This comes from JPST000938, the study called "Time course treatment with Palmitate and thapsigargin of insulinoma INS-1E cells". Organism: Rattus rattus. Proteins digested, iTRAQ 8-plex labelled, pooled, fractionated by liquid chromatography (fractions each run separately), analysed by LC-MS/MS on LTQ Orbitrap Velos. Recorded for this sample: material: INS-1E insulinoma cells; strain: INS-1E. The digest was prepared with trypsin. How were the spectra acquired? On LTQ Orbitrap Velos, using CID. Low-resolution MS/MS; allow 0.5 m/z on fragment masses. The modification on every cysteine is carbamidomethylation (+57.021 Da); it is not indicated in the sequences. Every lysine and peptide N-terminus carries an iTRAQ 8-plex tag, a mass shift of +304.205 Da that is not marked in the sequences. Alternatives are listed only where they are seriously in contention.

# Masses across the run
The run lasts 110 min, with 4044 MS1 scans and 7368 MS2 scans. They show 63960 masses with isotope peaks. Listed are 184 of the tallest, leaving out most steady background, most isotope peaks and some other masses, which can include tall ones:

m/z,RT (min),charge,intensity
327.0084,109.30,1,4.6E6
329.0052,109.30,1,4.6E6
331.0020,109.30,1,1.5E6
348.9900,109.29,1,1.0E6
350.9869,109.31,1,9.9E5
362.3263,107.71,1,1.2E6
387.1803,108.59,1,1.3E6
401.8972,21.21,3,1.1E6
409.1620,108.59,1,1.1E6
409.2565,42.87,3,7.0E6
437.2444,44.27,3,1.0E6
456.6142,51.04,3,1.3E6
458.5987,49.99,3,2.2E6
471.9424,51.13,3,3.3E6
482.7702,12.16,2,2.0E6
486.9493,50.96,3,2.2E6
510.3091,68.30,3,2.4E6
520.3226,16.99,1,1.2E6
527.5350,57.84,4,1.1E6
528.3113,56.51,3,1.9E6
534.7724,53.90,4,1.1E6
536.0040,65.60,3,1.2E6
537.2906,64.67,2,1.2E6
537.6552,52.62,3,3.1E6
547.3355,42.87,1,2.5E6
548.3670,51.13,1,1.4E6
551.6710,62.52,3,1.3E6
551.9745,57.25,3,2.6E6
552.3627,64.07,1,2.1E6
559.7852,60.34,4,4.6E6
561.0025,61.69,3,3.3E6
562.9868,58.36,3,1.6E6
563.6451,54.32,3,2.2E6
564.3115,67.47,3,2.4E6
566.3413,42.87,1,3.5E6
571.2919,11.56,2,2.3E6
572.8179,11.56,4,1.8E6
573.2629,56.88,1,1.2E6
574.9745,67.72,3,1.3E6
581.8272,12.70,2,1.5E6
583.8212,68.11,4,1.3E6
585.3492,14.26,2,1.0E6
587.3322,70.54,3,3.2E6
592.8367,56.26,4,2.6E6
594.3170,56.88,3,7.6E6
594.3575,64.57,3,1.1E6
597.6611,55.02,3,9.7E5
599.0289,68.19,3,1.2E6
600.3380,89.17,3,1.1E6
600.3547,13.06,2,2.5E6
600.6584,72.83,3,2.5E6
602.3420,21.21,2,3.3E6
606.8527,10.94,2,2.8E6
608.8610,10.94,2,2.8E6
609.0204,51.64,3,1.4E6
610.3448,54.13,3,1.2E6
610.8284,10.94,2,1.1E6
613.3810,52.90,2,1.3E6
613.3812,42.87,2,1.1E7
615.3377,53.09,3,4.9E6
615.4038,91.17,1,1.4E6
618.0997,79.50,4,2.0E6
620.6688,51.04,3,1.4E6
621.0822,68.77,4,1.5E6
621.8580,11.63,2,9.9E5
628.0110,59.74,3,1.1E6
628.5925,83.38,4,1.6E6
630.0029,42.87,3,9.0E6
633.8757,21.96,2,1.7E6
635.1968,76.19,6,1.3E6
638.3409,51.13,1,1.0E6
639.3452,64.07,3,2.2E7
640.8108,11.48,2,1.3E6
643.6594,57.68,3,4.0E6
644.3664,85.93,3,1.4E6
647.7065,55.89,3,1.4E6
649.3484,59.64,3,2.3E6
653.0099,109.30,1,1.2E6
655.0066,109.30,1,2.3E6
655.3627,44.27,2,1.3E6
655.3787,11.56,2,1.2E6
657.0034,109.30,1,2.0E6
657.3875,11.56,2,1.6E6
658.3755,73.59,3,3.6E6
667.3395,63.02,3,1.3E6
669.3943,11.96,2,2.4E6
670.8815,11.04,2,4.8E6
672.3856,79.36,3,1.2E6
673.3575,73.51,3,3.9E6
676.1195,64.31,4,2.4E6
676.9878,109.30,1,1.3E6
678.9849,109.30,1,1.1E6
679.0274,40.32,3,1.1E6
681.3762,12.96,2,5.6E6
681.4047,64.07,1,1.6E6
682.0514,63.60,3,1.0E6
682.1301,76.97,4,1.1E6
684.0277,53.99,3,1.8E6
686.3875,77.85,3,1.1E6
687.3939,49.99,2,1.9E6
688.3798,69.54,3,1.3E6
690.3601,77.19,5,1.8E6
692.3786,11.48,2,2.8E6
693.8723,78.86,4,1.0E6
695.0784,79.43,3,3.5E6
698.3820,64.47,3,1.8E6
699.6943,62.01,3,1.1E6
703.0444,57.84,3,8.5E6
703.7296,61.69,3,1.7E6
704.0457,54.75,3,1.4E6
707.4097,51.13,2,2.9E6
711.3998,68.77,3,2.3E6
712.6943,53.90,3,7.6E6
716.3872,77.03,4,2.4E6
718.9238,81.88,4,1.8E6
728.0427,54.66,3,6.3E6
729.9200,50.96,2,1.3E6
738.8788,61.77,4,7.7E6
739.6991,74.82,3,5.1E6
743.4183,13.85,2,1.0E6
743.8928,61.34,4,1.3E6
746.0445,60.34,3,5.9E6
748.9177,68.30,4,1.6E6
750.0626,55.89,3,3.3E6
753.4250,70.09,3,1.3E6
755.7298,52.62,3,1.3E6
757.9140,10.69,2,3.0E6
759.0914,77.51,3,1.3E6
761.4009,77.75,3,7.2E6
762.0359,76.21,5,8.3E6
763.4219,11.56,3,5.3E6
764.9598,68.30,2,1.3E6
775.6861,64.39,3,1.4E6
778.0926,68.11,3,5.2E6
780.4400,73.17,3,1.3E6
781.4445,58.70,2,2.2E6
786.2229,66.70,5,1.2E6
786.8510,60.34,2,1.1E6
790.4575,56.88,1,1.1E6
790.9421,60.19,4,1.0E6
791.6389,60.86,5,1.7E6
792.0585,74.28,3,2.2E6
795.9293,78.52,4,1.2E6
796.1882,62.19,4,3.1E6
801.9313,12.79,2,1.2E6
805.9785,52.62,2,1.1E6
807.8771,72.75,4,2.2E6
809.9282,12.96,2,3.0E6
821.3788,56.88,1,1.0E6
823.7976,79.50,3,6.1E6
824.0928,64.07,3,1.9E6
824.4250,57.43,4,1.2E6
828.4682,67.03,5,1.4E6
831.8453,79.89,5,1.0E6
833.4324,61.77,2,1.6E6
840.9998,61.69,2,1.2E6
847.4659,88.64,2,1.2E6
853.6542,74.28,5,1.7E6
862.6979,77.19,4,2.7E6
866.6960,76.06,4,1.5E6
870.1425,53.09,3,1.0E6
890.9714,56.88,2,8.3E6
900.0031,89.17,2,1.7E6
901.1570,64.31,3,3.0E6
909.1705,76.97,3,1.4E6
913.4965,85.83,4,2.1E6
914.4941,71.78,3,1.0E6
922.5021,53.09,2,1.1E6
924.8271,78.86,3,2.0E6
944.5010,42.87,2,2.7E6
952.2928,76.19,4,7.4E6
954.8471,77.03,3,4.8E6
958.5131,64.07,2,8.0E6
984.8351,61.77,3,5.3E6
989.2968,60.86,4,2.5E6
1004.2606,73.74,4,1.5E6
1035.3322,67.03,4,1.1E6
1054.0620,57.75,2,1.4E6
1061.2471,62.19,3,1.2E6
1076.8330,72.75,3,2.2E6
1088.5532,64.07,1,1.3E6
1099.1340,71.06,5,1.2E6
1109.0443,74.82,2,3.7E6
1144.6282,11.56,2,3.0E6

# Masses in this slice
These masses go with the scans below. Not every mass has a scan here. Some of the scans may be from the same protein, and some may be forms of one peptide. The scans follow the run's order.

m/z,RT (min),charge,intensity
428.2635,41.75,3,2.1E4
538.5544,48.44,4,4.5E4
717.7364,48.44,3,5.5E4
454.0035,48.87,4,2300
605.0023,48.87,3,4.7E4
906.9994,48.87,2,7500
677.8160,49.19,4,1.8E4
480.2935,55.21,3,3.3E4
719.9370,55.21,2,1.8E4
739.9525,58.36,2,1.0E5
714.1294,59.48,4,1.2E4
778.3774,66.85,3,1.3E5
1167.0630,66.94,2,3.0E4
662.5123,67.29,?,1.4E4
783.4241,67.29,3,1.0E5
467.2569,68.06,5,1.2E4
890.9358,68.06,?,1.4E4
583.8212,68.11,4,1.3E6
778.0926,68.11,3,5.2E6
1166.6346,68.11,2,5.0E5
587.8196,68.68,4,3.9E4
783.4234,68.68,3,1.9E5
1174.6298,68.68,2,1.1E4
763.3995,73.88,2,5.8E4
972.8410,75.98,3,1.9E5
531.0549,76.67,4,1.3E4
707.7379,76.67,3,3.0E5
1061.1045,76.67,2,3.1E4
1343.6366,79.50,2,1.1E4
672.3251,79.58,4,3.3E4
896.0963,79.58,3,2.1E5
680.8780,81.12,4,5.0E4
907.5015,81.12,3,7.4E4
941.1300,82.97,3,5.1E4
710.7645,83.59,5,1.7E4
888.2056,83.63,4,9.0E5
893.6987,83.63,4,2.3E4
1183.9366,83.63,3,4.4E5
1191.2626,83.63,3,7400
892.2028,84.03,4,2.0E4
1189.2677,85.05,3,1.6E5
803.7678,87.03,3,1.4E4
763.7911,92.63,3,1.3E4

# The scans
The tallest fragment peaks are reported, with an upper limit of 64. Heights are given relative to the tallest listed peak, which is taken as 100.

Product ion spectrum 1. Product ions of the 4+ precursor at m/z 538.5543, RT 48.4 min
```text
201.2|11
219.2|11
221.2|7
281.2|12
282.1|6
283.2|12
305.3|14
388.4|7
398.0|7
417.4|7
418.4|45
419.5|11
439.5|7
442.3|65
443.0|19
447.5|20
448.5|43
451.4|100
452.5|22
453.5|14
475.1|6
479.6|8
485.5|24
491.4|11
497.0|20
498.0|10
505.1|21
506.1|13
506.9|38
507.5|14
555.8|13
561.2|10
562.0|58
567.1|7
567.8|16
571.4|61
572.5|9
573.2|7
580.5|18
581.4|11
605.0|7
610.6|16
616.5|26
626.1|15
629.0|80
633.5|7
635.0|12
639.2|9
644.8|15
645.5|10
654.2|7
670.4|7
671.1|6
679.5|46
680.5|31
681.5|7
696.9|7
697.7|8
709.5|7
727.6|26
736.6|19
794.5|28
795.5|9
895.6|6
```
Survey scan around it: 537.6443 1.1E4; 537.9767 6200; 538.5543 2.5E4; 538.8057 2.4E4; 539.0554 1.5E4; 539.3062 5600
Assignment: LDFNTDEEKK
Confidence in the match: very high, 99%
Source protein: Exosome RNA helicase MTR4 (Mtrex, A0A8I5ZXU0, Rattus norvegicus)
Marked peaks:
418.4,b1
419.5,b1 isotope
439.5,b5-H2O++
442.3,y2++
448.5,b5++
451.4,y1
452.5,y1 isotope
497.0,b6-H2O++
506.9,y3++
571.4,y4++
626.1,b8-H2O++
629.0,y5++
635.0,b8++
679.5,y6++
736.6,y7++
794.5,b4
795.5,b4 isotope
895.6,b5

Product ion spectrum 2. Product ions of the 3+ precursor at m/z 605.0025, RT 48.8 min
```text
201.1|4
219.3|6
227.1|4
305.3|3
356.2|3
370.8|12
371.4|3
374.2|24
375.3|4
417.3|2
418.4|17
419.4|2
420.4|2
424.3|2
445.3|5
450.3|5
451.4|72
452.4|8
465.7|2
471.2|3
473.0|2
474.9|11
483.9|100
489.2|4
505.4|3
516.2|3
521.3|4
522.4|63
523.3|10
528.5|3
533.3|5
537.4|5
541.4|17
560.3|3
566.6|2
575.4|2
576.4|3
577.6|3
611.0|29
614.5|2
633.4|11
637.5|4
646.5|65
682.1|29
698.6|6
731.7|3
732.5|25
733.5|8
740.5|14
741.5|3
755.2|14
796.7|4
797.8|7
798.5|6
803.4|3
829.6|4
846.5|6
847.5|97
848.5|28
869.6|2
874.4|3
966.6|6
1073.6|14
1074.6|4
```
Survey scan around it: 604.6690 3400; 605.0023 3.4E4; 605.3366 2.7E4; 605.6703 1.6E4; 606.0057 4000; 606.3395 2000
Assignment: LSQVDPEM[Oxidation]AAK
Confidence in the match: very high, 99%
Source protein: tRNA dimethylallyltransferase (Trit1, D4A175, Rattus norvegicus)
Marked peaks:
370.8,y4++
418.4,b1
419.4,b1 isotope
424.3,b5++
451.4,y1
452.4,y1 isotope
474.9,y6-H2O++
483.9,y6++
522.4,y2
523.3,y2 isotope
537.4,b7++
541.4,y7++
575.4,y3-H2O
576.4,y3-NH3
611.0,b8++
633.4,b3
646.5,b9++
682.1,b10++
698.6,y10++
732.5,b4
733.5,b4 isotope
740.5,y4
741.5,y4 isotope
847.5,b5
848.5,b5 isotope
869.6,y5
966.6,y6
1073.6,b7
1074.6,b7 isotope

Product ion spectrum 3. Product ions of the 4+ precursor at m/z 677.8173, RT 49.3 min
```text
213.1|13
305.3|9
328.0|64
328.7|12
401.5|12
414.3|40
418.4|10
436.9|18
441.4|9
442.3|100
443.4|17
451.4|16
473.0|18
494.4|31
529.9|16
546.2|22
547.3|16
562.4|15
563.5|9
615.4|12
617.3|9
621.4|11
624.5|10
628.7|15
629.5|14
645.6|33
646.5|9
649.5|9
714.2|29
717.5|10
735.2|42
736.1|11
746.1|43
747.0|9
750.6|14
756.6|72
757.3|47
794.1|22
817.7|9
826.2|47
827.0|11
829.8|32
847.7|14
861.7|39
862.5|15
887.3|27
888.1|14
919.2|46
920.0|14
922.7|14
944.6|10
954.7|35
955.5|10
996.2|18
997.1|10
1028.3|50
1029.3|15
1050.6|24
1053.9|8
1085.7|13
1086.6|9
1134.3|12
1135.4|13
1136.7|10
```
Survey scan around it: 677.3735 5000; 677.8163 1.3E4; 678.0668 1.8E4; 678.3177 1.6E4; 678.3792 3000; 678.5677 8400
Assignment: HPDFADACGLM[Oxidation]N[Deamidated]NNIEEQRR
Confidence in the match: low, 50%
Runners-up: HPDFADACGLM[Oxidation]NN[Deamidated]NIEEQRR, low, 40%; HPDFADACGLM[Oxidation]NNN[Deamidated]IEEQRR, very low, 5%
The fragments leave the site open.
Source protein: Dynamin-1-like protein (Dnm1l, O35303, Rattus norvegicus)
Marked peaks under the best match:
328.0,b3++
401.5,b4++
414.3,a1
436.9,b5++
441.4,y3-H2O or y10+++
442.3,b1
443.4,b1 isotope
494.4,b6++
529.9,b7++ or y8++
717.5,y5 or y11++
746.1,y12++
756.6,y19+++
826.2,y13++ or b12++
861.7,y14++
919.2,y15++
944.6,y7
954.7,y16++
1028.3,y17++
1085.7,y18++
1134.3,y19++

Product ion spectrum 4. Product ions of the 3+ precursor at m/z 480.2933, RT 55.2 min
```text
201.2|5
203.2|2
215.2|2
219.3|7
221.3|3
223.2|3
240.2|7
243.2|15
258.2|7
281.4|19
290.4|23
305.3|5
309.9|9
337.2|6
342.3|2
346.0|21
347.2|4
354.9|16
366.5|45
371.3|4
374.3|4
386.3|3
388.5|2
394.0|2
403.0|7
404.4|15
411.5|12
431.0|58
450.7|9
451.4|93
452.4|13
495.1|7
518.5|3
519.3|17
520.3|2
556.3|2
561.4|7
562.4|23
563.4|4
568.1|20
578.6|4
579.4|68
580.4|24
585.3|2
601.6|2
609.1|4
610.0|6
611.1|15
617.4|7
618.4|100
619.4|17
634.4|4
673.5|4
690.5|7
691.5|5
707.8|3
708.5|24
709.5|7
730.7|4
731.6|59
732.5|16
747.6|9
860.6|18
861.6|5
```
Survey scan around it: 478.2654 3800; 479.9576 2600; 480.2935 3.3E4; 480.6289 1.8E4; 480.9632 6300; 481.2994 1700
Assignment: VDVLEQK
Confidence in the match: very high, 99%
Source protein: Epidermal growth factor-like protein 7 (Egfl7, Q6AZ60, Rattus norvegicus)
Marked peaks:
290.4,y2++
309.9,b3++
354.9,y3++
366.5,b4++
404.4,b1
411.5,y4++
431.0,b5++
451.4,y1
452.4,y1 isotope
518.5,y6++
519.3,b2
520.3,b2 isotope
562.4,y2-NH3
563.4,y2-NH3 isotope
579.4,y2
580.4,y2 isotope
618.4,b3
619.4,b3 isotope
690.5,y3-H2O
708.5,y3
709.5,y3 isotope
731.6,b4
732.5,b4 isotope
860.6,b5
861.6,b5 isotope

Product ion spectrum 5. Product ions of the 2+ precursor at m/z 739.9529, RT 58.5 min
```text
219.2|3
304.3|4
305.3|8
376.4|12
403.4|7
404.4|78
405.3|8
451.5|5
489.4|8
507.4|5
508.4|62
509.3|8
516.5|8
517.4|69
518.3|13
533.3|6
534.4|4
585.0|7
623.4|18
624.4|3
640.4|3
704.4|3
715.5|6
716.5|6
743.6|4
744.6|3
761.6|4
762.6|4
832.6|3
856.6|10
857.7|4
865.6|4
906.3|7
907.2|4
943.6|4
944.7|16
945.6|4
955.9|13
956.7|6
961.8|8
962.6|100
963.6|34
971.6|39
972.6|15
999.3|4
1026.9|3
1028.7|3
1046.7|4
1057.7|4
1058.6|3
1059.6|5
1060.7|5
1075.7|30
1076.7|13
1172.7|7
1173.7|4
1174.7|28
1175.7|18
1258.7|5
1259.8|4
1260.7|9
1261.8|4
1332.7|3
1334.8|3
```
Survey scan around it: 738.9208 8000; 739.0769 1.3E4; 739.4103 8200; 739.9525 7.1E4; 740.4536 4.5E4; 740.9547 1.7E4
Assignment: no confident match

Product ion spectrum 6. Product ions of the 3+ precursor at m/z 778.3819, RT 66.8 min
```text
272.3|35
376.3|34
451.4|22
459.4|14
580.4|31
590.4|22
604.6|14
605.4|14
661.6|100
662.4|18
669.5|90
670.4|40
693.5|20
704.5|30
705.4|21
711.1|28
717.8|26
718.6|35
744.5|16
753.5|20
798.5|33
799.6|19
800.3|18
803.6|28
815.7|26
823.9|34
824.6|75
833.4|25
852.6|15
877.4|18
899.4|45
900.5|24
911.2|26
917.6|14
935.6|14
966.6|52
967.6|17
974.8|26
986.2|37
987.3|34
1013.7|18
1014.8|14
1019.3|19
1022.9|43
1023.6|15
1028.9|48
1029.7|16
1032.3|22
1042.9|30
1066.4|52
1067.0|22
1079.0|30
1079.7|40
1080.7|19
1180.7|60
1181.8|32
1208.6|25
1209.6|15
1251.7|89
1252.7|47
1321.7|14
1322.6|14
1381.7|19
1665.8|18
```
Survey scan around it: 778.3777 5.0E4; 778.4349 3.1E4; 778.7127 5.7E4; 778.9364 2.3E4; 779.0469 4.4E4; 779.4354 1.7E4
Assignment: TM[Oxidation]GFCYQILTEPNADPR
Confidence in the match: high, 90%
Source protein: Importin 7 (Predicted), isoform CRA_c (Ipo7, A6I801, Rattus norvegicus)
Marked peaks:
272.3,y2
459.4,b5++
661.6,b8++
669.5,y6
670.4,y6 isotope
717.8,b9++
798.5,y7
799.6,y7 isotope
823.9,b11-H2O++
899.4,y8
900.5,y8 isotope
917.6,b5
1022.9,b15-H2O++
1208.6,b7
1209.6,b7 isotope
1321.7,b8
1322.6,b8 isotope

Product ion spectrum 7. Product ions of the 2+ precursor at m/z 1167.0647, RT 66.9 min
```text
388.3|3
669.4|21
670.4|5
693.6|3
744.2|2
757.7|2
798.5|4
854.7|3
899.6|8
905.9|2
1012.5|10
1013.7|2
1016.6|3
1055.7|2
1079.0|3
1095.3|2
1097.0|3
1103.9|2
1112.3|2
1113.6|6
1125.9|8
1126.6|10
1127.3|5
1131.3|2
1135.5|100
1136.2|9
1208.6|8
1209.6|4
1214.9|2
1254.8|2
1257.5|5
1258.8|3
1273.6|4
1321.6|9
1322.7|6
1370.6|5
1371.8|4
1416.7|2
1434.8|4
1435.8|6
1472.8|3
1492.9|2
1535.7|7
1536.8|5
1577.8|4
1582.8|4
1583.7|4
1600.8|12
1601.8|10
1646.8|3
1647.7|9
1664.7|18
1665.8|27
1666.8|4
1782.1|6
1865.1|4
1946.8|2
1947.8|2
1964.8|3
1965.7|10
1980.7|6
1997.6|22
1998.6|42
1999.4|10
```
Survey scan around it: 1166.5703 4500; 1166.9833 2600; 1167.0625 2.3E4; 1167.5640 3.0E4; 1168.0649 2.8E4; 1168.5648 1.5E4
Same neutral mass as scan 6, at another charge and at about the same time. Shared peaks include scan 6's b7, b8, y6, y7 and y8.
Assignment: TM[Oxidation]GFCYQILTEPNADPR
Confidence in the match: very high, 99%
Source protein: Importin 7 (Predicted), isoform CRA_c (Ipo7, A6I801, Rattus norvegicus)
Marked peaks:
669.4,y6
670.4,y6 isotope
798.5,y7
899.6,y8
1012.5,y9
1013.7,y9 isotope
1125.9,y10
1208.6,b7
1209.6,b7 isotope
1321.6,b8
1322.7,b8 isotope
1434.8,b9
1535.7,b10
1536.8,b10 isotope
1646.8,b11-H2O
1647.7,b11-NH3
1664.7,b11
1946.8,b14
1947.8,b14 isotope

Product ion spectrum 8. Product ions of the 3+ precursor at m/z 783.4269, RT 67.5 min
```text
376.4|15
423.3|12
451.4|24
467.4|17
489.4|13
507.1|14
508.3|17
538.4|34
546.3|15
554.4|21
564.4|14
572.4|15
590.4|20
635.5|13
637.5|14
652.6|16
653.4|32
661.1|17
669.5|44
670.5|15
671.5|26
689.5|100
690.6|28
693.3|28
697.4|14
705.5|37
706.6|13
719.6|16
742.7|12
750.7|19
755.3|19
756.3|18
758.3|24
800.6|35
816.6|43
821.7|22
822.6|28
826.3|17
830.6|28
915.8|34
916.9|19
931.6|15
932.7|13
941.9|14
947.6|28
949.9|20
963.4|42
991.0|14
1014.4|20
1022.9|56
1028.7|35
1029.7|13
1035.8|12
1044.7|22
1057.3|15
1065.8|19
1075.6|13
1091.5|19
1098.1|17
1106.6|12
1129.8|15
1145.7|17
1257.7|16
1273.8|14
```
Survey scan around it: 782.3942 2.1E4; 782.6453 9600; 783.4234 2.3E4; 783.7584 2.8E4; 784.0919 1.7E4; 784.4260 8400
Assignment: unassigned

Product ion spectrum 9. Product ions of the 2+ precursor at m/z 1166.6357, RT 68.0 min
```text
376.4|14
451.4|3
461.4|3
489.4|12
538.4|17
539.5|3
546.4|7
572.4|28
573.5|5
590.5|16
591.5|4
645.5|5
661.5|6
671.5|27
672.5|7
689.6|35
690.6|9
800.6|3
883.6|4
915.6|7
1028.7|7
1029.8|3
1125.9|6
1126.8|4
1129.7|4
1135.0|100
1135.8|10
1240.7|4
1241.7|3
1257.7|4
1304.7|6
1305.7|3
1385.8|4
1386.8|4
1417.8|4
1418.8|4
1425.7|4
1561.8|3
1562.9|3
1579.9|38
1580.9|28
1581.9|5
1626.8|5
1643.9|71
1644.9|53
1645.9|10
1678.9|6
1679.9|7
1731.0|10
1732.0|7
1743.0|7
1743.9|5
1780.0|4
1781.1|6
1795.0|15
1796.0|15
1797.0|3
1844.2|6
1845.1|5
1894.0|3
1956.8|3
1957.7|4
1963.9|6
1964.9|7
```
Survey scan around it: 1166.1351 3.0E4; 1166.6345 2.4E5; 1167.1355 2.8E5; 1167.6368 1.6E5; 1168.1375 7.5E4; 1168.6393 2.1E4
Assignment: ALTVPELTQQM[Oxidation]FDSK
Confidence in the match: very high, 99%
Source protein: Tubulin beta-2A chain (Tubb2a, P85108, Rattus norvegicus) (or a close relative)
Marked peaks:
376.4,b1
451.4,y1
461.4,a2
489.4,b2
538.4,y2
539.5,y2 isotope
572.4,b3-H2O
590.5,b3
591.5,b3 isotope
661.5,a4
671.5,b4-H2O
689.6,b4
690.6,b4 isotope
800.6,y4
915.6,b6
1028.7,b7
1029.8,b7 isotope
1129.7,b8
1240.7,b9-NH3
1241.7,b9-NH3 isotope
1257.7,b9
1304.7,y8
1305.7,y8 isotope
1385.8,b10
1386.8,b10 isotope
1417.8,y9
1418.8,y9 isotope
1626.8,y11-NH3
1643.9,y11
1644.9,y11 isotope
1679.9,b12
1743.0,y12
1743.9,y12 isotope
1795.0,b13
1796.0,b13 isotope

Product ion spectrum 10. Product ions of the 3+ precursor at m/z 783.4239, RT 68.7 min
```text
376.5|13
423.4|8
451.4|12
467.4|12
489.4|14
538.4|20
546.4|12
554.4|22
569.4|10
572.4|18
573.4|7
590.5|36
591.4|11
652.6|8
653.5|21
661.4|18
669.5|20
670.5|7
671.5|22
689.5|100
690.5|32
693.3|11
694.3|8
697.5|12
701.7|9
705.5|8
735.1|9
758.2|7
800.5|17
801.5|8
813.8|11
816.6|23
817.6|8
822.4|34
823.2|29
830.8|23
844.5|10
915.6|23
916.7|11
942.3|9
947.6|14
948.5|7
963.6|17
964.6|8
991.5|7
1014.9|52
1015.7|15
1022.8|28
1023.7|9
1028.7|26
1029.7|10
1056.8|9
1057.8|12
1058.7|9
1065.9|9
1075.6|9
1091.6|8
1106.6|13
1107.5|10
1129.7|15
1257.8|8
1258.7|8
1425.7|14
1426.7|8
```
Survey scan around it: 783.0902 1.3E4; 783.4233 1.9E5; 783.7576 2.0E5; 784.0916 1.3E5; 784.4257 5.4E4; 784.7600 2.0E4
Relative to scan 9, this peptide measures about 15.99 Da heavier. Recurring here: scan 9's b4, b6, b7, b8, b9, y1, y2 and y4.
Assignment: ALTVPELTQQM[Dioxidation]FDSK
Confidence in the match: high, 90%
Source protein: Tubulin beta-2A chain (Tubb2a, P85108, Rattus norvegicus) (or a close relative)
Marked peaks:
376.5,b1
451.4,y1
489.4,b2
538.4,y2
546.4,y6++
572.4,b3-H2O
573.4,b3-H2O isotope
590.5,b3
591.4,b3 isotope
653.5,y3
671.5,b4-H2O
689.5,b4
690.5,b4 isotope
800.5,y4
801.5,y4 isotope
830.8,y11++
915.6,b6
916.7,b6 isotope
963.6,y5
964.6,y5 isotope
1028.7,b7
1029.7,b7 isotope
1091.6,y6
1129.7,b8
1257.8,b9
1258.7,b9 isotope

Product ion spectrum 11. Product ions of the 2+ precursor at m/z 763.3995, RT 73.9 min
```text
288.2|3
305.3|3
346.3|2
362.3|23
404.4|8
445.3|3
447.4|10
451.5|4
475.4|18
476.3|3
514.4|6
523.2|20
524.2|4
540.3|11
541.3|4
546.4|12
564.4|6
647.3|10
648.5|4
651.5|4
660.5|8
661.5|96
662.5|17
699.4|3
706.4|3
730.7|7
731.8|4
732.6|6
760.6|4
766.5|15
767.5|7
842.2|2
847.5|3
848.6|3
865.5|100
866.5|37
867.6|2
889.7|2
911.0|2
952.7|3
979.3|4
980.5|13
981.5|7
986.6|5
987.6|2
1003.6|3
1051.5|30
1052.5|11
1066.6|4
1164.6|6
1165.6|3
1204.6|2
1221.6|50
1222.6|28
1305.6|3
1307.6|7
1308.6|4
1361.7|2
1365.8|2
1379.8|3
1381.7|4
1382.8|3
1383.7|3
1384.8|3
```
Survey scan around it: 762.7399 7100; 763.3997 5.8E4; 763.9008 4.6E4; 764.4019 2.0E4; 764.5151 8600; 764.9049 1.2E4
Assignment: GIADVPEW[Dioxidation]FR
Confidence in the match: high, 90%
Source protein: Acetoacetyl-CoA synthetase (Aacs, Q9JMI1, Rattus norvegicus)
Marked peaks:
305.3,y2-NH3
362.3,b1
447.4,a2
475.4,b2
476.3,b2 isotope
523.2,y3-NH3
524.2,y3-NH3 isotope
540.3,y3
541.3,y3 isotope
546.4,b3
661.5,b4
662.5,b4 isotope
760.6,b5
766.5,y5
767.5,y5 isotope
847.5,y6-H2O
865.5,y6
866.5,y6 isotope
980.5,y7
981.5,y7 isotope
986.6,b7
987.6,b7 isotope
1051.5,y8
1052.5,y8 isotope
1164.6,y9
1165.6,y9 isotope
1204.6,b8

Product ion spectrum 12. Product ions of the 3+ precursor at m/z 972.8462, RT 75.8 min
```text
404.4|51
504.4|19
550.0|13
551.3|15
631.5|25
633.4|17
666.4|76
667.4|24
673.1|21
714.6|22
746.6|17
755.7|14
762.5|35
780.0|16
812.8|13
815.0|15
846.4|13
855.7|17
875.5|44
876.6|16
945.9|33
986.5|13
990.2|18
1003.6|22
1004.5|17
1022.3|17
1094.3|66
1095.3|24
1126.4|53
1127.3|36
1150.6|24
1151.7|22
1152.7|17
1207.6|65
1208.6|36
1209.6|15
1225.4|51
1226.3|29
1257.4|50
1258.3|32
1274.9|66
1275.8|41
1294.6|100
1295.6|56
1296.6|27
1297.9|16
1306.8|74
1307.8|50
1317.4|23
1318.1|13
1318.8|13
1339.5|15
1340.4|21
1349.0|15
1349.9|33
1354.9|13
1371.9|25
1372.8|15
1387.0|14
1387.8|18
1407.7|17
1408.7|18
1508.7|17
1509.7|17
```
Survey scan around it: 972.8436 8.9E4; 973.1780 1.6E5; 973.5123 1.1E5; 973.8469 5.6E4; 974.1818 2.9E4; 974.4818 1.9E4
Assignment: VFDKYM[Oxidation]TISGFQIEETIDR
Confidence in the match: very high, 99%
Source protein: Annexin A5 (Anxa5, P14668, Rattus norvegicus)
Marked peaks:
404.4,b1
504.4,y4
550.0,b4++
551.3,b2
631.5,b5++
633.4,y5
666.4,b3
667.4,b3 isotope
755.7,b7++
762.5,y6
855.7,b9++
875.5,y7
876.6,y7 isotope
986.5,y8-NH3
1003.6,y8
1004.5,y8 isotope
1126.4,y16++
1150.6,y9
1151.7,y9 isotope
1207.6,y10
1208.6,y10 isotope
1257.4,y18++
1294.6,y11
1295.6,y11 isotope
1371.9,b18++
1407.7,y12
1408.7,b6
1508.7,y13
1509.7,y13 isotope

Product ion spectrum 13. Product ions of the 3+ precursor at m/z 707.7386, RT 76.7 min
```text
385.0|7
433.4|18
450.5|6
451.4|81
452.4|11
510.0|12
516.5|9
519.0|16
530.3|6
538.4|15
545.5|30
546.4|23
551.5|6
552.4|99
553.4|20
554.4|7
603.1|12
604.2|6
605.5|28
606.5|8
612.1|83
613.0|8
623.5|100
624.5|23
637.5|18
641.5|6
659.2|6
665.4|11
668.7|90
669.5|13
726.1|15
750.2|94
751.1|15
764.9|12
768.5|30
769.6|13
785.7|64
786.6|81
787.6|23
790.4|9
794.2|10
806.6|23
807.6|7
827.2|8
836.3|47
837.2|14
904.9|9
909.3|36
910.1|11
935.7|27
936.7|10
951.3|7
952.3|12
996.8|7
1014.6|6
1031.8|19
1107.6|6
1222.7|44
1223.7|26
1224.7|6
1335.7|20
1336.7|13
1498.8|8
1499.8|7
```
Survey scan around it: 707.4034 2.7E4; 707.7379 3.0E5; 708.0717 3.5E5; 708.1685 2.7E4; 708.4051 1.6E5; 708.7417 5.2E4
Assignment: QLFLETADLYATK
Confidence in the match: very high, 99%
Source protein: G protein-coupled receptor 89 (Predicted), isoform CRA_b (Gpr89b, A6K3A0, Rattus norvegicus)
Marked peaks:
433.4,b1
450.5,y5++
451.4,y1
452.4,y1 isotope
510.0,b6-H2O++
519.0,b6++
545.5,b7-H2O++
552.4,y2
553.4,y2 isotope
603.1,b8-H2O++
605.5,y3-H2O
606.5,y3-H2O isotope
612.1,b8++
623.5,y3
624.5,y3 isotope
668.7,b9++
750.2,b10++
768.5,y4-H2O
769.6,y4-H2O isotope
785.7,b11++
786.6,y4
787.6,y4 isotope
806.6,b4
807.6,b4 isotope
827.2,b12-H2O++
836.3,b12++
935.7,b5
936.7,b5 isotope
1014.6,y6
1107.6,b7
1222.7,b8
1223.7,b8 isotope
1335.7,b9
1336.7,b9 isotope
1498.8,b10
1499.8,b10 isotope

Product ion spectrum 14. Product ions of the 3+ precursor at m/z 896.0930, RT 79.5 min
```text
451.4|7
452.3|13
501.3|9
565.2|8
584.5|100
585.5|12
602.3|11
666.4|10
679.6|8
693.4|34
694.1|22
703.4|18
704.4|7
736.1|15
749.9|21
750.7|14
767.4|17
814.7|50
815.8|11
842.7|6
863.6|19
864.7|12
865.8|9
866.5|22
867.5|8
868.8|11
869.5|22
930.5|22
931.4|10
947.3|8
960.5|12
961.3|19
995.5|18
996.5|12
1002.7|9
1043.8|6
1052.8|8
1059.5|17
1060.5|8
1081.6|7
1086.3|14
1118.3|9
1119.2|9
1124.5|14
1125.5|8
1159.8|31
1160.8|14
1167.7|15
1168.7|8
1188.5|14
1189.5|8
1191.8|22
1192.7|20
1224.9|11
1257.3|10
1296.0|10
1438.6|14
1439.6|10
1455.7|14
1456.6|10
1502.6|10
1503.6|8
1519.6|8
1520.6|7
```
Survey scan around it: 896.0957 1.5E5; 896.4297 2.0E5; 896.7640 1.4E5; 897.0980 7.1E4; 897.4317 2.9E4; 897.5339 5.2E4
Assignment: FYRAPIDW[Dioxidation]IEEYTTGM[Oxidation]ADR
Confidence in the match: high, 90%
Source protein: Alpha-1,3/1,6-mannosyltransferase ALG2 (Alg2, A6KJG8, Rattus norvegicus)
Marked peaks:
452.3,b1
565.2,y5
584.5,b7++
666.4,y6
693.4,b8++
749.9,b9++
767.4,y7
814.7,b10++
842.7,b4
930.5,y8
931.4,y8 isotope
960.5,b12++
1052.8,b6 or b14-H2O++
1059.5,y9
1060.5,y9 isotope
1118.3,y18++
1167.7,b7
1168.7,b7 isotope
1188.5,y10
1189.5,y10 isotope
1519.6,y12
1520.6,y12 isotope

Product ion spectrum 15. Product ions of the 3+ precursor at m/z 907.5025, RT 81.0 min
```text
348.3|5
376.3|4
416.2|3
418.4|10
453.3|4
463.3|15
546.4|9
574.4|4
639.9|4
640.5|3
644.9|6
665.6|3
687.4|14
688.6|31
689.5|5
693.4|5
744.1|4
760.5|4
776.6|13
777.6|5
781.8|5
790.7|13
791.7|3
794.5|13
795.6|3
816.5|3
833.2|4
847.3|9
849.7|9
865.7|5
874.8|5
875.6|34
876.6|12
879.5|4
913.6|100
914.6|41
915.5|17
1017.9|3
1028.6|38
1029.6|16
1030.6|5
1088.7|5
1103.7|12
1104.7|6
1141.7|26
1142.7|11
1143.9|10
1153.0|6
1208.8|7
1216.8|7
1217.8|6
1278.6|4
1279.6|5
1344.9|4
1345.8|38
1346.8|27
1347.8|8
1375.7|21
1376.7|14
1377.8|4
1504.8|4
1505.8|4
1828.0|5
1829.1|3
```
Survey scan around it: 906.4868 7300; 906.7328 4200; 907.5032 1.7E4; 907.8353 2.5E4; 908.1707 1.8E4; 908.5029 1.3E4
Assignment: IQFTVPLLEPHLDPEAAEQIR
Confidence in the match: very high, 99%
Source protein: Protein phosphatase 1 regulatory subunit 1A (Ppp1r1a, P19103, Rattus norvegicus)
Marked peaks:
416.2,y3
418.4,b1
546.4,b2
639.9,y11++
665.6,a3
687.4,y6
688.6,y12++
693.4,b3
744.1,y13-H2O++
776.6,b4-H2O
790.7,b11++
794.5,b4
795.6,b4 isotope
816.5,y7
847.3,b12++
875.6,b5-H2O
913.6,y8
1017.9,b15++
1028.6,y9
1029.6,y9 isotope
1103.7,b7
1104.7,b7 isotope
1141.7,y10
1142.7,y10 isotope
1216.8,b8
1217.8,b8 isotope
1278.6,y11
1345.8,b9
1346.8,b9 isotope
1375.7,y12
1376.7,y12 isotope
1504.8,y13
1505.8,y13 isotope
1828.0,y16
1829.1,y16 isotope

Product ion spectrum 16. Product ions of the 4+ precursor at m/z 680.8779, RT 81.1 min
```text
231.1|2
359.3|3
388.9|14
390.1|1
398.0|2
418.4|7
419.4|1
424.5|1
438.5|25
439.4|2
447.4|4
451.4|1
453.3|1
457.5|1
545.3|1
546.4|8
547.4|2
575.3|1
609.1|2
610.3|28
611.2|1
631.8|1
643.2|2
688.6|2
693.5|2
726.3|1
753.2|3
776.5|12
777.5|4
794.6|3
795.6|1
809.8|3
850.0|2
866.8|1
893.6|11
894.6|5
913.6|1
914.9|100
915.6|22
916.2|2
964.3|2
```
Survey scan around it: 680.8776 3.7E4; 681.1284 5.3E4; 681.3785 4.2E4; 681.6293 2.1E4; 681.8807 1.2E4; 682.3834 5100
Same neutral mass as scan 15, at another charge and at about the same time. Shared peaks include scan 15's b1, b2, b4 and y12++.
Assignment: IQFTVPLLEPHLDPEAAEQIR
Confidence in the match: very high, 99%
Source protein: Protein phosphatase 1 regulatory subunit 1A (Ppp1r1a, P19103, Rattus norvegicus)
Marked peaks:
398.0,b4++
418.4,b1
419.4,b1 isotope
447.4,b5++
546.4,b2
547.4,b2 isotope
610.3,y16+++
643.2,y17+++
688.6,y12++
753.2,y13++
776.5,b4-H2O
794.6,b4
795.6,b4 isotope
809.8,y14++
893.6,b5
894.6,b5 isotope
914.9,y16++

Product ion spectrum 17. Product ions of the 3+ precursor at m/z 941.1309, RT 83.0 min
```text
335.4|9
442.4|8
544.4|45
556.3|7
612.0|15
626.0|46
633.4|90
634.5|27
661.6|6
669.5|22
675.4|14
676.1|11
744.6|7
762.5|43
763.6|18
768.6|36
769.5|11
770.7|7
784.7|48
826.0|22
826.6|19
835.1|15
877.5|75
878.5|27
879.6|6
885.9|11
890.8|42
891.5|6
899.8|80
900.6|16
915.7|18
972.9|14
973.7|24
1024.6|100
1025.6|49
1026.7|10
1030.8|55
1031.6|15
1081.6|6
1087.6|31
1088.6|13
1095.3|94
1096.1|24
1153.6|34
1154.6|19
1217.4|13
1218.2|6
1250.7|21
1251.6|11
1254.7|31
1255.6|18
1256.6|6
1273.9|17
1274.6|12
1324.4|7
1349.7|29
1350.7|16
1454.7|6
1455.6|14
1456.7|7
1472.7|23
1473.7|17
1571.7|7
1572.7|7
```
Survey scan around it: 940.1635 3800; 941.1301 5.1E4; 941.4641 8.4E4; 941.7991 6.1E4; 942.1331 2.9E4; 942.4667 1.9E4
Assignment: HNIVFGDYVW[Dioxidation]TEFDEPFLTR
Confidence in the match: high, 90%
Source protein: Pachytene checkpoint protein 2 homolog (Trip13, Q5XHZ9, Rattus norvegicus)
Marked peaks:
335.4,b3++
442.4,b1
544.4,b7++
556.3,b2
626.0,b8++
633.4,y5
634.5,y5 isotope
669.5,b3
675.4,b9++
744.6,y6-H2O
762.5,y6
763.6,y6 isotope
768.6,b4
769.5,b4 isotope
784.7,b10++
826.0,b11-H2O++
835.1,b11++
877.5,y7
878.5,y7 isotope
899.8,b12++
915.7,b5
972.9,b13++
1024.6,y8
1025.6,y8 isotope
1030.8,b14++
1087.6,b7
1088.6,b7 isotope
1095.3,b15++
1153.6,y9
1154.6,y9 isotope
1217.4,b17++
1250.7,b8
1251.6,b8 isotope
1254.7,y10
1255.6,y10 isotope
1273.9,b18++
1324.4,b19++
1349.7,b9
1350.7,b9 isotope
1454.7,y11-H2O
1472.7,y11
1473.7,y11 isotope
1571.7,y12
1572.7,y12 isotope

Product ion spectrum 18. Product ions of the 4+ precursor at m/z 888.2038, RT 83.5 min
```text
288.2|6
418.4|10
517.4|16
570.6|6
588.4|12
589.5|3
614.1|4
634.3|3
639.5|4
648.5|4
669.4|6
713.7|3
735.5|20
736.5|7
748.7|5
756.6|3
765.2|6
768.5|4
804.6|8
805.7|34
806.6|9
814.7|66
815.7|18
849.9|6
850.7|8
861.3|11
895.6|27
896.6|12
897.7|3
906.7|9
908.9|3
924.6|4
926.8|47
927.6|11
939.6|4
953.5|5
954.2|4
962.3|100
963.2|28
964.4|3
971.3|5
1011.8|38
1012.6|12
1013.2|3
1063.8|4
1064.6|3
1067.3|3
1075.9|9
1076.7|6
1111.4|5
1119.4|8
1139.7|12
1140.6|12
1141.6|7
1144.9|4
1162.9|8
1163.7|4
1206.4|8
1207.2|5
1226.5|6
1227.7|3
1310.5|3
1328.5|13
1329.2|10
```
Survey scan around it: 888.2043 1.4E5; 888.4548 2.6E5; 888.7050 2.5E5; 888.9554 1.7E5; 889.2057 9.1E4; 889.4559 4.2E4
Assignment: LVAFCPFSSSQVALENANAVSEGVVHEDLR
Confidence in the match: very high, 99%
Source protein: Nucleolar protein 56 (Nop56, F7FCF9, Rattus norvegicus)
Marked peaks:
288.2,y2
418.4,b1
517.4,b2
588.4,b3
589.5,b3 isotope
669.4,y5
735.5,b4
736.5,b4 isotope
768.5,y6
805.7,y15++
814.7,b12++
895.6,b5
896.6,b5 isotope
906.7,b14++
924.6,y8
926.8,y17++
962.3,y18++ or b15-H2O++
1011.8,y19++
1063.8,b17++
1075.9,y20++
1139.7,b7
1140.6,y10
1141.6,y10 isotope
1162.9,y22++
1328.5,y25++

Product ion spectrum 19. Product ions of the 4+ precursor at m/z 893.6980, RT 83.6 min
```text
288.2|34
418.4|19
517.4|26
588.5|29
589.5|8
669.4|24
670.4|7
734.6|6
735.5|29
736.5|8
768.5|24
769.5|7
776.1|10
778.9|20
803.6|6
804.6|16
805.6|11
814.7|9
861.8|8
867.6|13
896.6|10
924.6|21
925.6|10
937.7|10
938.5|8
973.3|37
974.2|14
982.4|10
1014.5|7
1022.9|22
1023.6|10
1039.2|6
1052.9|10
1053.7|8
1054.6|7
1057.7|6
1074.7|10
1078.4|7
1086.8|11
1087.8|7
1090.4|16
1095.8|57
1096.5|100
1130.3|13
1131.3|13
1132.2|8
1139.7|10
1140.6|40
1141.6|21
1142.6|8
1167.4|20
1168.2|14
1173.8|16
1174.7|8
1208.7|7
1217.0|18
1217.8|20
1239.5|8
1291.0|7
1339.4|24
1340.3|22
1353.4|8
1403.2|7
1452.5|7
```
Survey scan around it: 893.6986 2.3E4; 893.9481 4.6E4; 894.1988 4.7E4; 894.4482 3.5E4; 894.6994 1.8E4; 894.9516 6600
Against scan 18, this peptide measures about 21.98 Da heavier. The peaks in common include scan 18's b3, b4, b7, y2, y5, y6, y8 and y10. Moved by the same mass, divided by the ion's charge: that scan's b17++ to 1074.7, y17++ to 937.7, y19++ to 1022.9, y20++ to 1086.8, y22++ to 1173.8.
Assignment: LVAFCPFSSSQVALENANAVSEGVVHEDLR plus a sodium ion in place of a proton (+21.982 Da), site not determined
Confidence in the match: high, 90%
Source protein: Nucleolar protein 56 (Nop56, F7FCF9, Rattus norvegicus)
Marked peaks:
288.2,y2
418.4,b1
517.4,b2
588.5,b3
589.5,b3 isotope
669.4,y5
670.4,y5 isotope
735.5,b4
736.5,b4 isotope
768.5,y6
769.5,y6 isotope
867.6,y7
924.6,y8
925.6,y8 isotope
937.7,y17++
973.3,y18++ or b15-H2O++
982.4,b15++
1022.9,y19++
1039.2,b16++
1074.7,b17++
1086.8,y20++
1130.3,y21++
1139.7,b7
1140.6,y10
1141.6,y10 isotope
1167.4,b19++
1173.8,y22++
1217.0,b20++ or y23++
1239.5,y11
1291.0,y24++
1339.4,y25++
1353.4,b23++
1452.5,b25++

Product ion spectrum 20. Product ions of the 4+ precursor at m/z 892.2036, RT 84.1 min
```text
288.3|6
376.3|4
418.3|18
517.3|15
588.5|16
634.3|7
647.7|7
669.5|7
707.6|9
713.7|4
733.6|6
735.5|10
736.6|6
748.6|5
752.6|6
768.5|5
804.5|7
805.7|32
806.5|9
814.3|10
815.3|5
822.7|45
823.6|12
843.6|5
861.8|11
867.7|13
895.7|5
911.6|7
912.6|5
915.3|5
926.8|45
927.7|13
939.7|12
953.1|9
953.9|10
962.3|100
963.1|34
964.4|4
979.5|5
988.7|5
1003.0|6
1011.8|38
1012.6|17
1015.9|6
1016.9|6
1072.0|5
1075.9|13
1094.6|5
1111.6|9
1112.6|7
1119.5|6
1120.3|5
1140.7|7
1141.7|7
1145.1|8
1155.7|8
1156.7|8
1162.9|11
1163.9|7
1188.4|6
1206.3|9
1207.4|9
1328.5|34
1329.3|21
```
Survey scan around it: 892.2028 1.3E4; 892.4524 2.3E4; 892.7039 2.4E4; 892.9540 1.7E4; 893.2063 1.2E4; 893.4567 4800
Relative to scan 18, this peptide measures about 16.00 Da heavier. Recurring here: scan 18's y5, y6, y10, y15++, y17++, y19++, y20++ and y22++. Moved by the same mass, divided by the ion's charge: scan 18's b7 to 1155.7, b12++ to 822.7.
Assignment: LVAFCP[Oxidation]FSSSQVALENANAVSEGVVHEDLR
Confidence in the match: moderate, 70%
Runners-up: other, very low, 30%
Source protein: Nucleolar protein 56 (Nop56, F7FCF9, Rattus norvegicus), if the peptide is right
Marked peaks:
288.3,y2
418.3,b1
517.3,b2
588.5,b3
669.5,y5
707.6,a4
735.5,b4
736.6,b4 isotope
748.6,y14++
768.5,y6
805.7,y15++
822.7,b12++
867.7,y7
895.7,b5
926.8,y17++
953.1,y18-H2O++
962.3,y18++
1011.8,y19++
1075.9,y20++
1140.7,y10
1155.7,b7
1162.9,y22++
1206.3,y23++

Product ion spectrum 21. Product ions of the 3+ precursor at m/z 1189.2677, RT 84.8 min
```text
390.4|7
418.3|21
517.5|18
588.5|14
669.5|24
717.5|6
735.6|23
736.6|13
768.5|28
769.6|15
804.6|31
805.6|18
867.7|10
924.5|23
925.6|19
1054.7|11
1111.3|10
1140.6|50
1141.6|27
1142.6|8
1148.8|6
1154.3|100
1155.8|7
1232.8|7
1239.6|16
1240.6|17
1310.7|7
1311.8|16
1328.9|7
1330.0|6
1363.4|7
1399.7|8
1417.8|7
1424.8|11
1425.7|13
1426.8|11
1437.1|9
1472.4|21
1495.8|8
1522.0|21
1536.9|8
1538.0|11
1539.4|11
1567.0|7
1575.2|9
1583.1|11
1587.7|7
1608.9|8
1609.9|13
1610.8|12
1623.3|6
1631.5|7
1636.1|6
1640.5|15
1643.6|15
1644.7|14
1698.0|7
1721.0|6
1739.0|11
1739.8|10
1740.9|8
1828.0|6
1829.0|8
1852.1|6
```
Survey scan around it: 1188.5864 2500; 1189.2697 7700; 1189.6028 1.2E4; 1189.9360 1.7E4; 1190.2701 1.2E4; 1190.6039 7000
Compared with scan 18, this peptide measures about 16.00 Da heavier. The peaks in common include that scan's b1, b2, b3, b4, y5, y6, y8 and y10. Moved by the same mass: scan 18's b7 to 1155.8.
Assignment: LVAFCP[Oxidation]FSSSQVALENANAVSEGVVHEDLR
Confidence in the match: moderate, 70%
Runners-up: other, very low, 30%
Source protein: Nucleolar protein 56 (Nop56, F7FCF9, Rattus norvegicus), if the peptide is right
Marked peaks:
390.4,a1
418.3,b1
517.5,b2
588.5,b3
669.5,y5
735.6,b4
736.6,b4 isotope
768.5,y6
769.6,y6 isotope
804.6,y23+++
867.7,y7
924.5,y8
1140.6,y10
1141.6,y10 isotope
1155.8,b7
1239.6,y11
1310.7,y12
1311.8,b9-H2O
1424.8,y13
1495.8,y14
1575.2,y29++
1609.9,y15
1610.8,y15 isotope
1698.0,b13-NH3
1721.0,y16-H2O
1739.0,y16
1739.8,y16 isotope
1828.0,b14
1829.0,b14 isotope
1852.1,y17

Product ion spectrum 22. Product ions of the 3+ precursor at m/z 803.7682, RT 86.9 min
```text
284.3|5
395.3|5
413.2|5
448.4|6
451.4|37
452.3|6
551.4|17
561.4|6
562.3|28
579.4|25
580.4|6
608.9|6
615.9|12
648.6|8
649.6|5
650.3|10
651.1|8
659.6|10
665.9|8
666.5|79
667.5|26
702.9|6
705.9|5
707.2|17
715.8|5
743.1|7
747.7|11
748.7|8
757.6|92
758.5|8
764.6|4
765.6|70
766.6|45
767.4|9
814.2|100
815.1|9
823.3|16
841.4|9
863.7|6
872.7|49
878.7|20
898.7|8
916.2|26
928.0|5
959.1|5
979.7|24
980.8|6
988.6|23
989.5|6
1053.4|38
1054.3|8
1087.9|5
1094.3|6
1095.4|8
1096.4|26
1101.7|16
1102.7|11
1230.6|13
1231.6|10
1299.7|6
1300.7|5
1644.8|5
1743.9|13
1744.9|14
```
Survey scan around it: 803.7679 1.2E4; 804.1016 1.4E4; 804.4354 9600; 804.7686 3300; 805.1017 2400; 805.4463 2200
Assignment: CFNDFIESLTLVSQK
Confidence in the match: very high, 99%
Source protein: Large neutral amino acids transporter small subunit 2 (Slc7a8, Q9WVR6, Rattus norvegicus)
Marked peaks:
451.4,y1
452.3,y1 isotope
551.4,b6++
561.4,y2-H2O
562.3,y2-NH3
579.4,y2
580.4,y2 isotope
615.9,b7++
648.6,y3-H2O
650.3,b8-H2O++
659.6,b8++
666.5,y3
667.5,y3 isotope
715.8,b9++
747.7,y4-H2O
757.6,b10-H2O++
765.6,y4
814.2,b11-H2O++
823.3,b11++ or b4-H2O
841.4,b4
863.7,b12-H2O++
872.7,b12++
878.7,y5
916.2,b13++
979.7,y6
980.8,y6 isotope
988.6,b5
989.5,b5 isotope
1101.7,b6
1102.7,b6 isotope
1230.6,b7
1231.6,b7 isotope
1299.7,b8-H2O
1644.8,b11
1743.9,b12
1744.9,b12 isotope

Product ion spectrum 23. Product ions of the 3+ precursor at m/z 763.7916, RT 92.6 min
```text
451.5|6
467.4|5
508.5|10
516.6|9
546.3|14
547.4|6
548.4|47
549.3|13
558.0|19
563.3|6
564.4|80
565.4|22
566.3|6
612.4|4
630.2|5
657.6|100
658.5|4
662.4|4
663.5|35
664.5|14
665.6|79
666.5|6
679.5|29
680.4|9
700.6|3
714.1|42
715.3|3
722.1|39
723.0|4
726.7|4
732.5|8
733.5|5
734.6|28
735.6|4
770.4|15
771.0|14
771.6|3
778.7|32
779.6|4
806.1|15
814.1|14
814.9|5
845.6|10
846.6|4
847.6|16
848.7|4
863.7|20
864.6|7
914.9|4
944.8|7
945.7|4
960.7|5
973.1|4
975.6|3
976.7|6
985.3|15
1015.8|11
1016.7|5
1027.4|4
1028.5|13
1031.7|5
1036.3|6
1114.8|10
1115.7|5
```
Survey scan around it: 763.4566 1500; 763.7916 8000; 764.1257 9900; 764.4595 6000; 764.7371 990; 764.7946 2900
Assignment: none found

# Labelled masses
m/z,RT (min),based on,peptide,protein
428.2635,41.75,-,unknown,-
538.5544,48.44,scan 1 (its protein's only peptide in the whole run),LDFNTDEEKK,Mtrex (rests on one peptide)
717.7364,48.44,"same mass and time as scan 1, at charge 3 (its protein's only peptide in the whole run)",LDFNTDEEKK,Mtrex (rests on one peptide)
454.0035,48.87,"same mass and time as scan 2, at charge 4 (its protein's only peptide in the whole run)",LSQVDPEM[Oxidation]AAK,Trit1 (rests on one peptide)
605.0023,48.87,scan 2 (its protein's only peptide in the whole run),LSQVDPEM[Oxidation]AAK,Trit1 (rests on one peptide)
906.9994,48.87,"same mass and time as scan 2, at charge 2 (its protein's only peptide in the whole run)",LSQVDPEM[Oxidation]AAK,Trit1 (rests on one peptide)
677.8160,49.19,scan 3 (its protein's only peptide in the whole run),HPDFADACGLM[Oxidation]N[Deamidated]NNIEEQRR (site uncertain),Dnm1l (rests on one peptide)
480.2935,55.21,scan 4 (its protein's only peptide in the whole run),VDVLEQK,Egfl7 (rests on one peptide)
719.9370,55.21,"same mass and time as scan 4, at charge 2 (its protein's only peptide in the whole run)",VDVLEQK,Egfl7 (rests on one peptide)
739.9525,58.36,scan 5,unknown,-
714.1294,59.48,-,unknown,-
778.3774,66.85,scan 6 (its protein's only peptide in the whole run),TM[Oxidation]GFCYQILTEPNADPR,Ipo7 (rests on one peptide)
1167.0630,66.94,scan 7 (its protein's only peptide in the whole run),TM[Oxidation]GFCYQILTEPNADPR,Ipo7 (rests on one peptide)
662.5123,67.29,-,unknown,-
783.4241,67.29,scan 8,unknown,-
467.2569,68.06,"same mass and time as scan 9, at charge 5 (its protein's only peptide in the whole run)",ALTVPELTQQM[Oxidation]FDSK,Tubb2a (or a close relative) (rests on one peptide)
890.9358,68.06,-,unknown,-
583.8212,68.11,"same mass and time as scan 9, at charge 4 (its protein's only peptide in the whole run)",ALTVPELTQQM[Oxidation]FDSK,Tubb2a (or a close relative) (rests on one peptide)
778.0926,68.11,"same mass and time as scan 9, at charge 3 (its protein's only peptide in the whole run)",ALTVPELTQQM[Oxidation]FDSK,Tubb2a (or a close relative) (rests on one peptide)
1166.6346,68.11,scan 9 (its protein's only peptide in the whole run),ALTVPELTQQM[Oxidation]FDSK,Tubb2a (or a close relative) (rests on one peptide)
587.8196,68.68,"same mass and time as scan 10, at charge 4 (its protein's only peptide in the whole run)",ALTVPELTQQM[Dioxidation]FDSK,Tubb2a (or a close relative) (rests on one peptide)
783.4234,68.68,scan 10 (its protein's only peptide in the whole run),ALTVPELTQQM[Dioxidation]FDSK,Tubb2a (or a close relative) (rests on one peptide)
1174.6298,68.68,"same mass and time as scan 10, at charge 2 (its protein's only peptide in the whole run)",ALTVPELTQQM[Dioxidation]FDSK,Tubb2a (or a close relative) (rests on one peptide)
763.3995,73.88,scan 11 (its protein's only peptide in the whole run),GIADVPEW[Dioxidation]FR,Aacs (rests on one peptide)
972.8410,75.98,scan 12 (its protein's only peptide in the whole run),VFDKYM[Oxidation]TISGFQIEETIDR,Anxa5 (rests on one peptide)
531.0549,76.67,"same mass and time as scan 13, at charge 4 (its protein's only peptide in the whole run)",QLFLETADLYATK,Gpr89b (rests on one peptide)
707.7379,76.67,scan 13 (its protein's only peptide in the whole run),QLFLETADLYATK,Gpr89b (rests on one peptide)
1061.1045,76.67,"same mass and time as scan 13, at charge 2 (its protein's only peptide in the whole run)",QLFLETADLYATK,Gpr89b (rests on one peptide)
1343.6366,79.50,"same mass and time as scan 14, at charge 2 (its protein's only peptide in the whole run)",FYRAPIDW[Dioxidation]IEEYTTGM[Oxidation]ADR,Alg2 (rests on one peptide)
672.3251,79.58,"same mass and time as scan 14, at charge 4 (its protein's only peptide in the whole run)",FYRAPIDW[Dioxidation]IEEYTTGM[Oxidation]ADR,Alg2 (rests on one peptide)
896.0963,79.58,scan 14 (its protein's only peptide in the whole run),FYRAPIDW[Dioxidation]IEEYTTGM[Oxidation]ADR,Alg2 (rests on one peptide)
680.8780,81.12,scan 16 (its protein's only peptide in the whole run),IQFTVPLLEPHLDPEAAEQIR,Ppp1r1a (rests on one peptide)
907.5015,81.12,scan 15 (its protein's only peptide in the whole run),IQFTVPLLEPHLDPEAAEQIR,Ppp1r1a (rests on one peptide)
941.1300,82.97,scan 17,HNIVFGDYVW[Dioxidation]TEFDEPFLTR,Trip13
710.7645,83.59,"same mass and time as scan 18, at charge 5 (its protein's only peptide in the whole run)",LVAFCPFSSSQVALENANAVSEGVVHEDLR,Nop56 (rests on one peptide)
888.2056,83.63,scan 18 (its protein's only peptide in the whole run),LVAFCPFSSSQVALENANAVSEGVVHEDLR,Nop56 (rests on one peptide)
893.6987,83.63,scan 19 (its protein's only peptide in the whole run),LVAFCPFSSSQVALENANAVSEGVVHEDLR + a sodium ion in place of a proton (+21.982 Da) (site open),Nop56 (rests on one peptide)
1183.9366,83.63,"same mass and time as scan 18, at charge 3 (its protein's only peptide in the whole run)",LVAFCPFSSSQVALENANAVSEGVVHEDLR,Nop56 (rests on one peptide)
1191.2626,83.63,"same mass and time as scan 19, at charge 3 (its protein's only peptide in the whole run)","LVAFCPFSSSQVALENANAVSEGVVHEDLR plus a sodium ion in place of a proton (+21.982 Da), site not determined",Nop56 (rests on one peptide)
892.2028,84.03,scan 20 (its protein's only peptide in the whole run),LVAFCP[Oxidation]FSSSQVALENANAVSEGVVHEDLR (uncertain),"Nop56, if the peptide is right (rests on one peptide)"
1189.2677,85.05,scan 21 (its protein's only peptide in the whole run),LVAFCP[Oxidation]FSSSQVALENANAVSEGVVHEDLR (uncertain),"Nop56, if the peptide is right (rests on one peptide)"
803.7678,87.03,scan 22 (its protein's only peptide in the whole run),CFNDFIESLTLVSQK,Slc7a8 (rests on one peptide)
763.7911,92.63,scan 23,unknown,-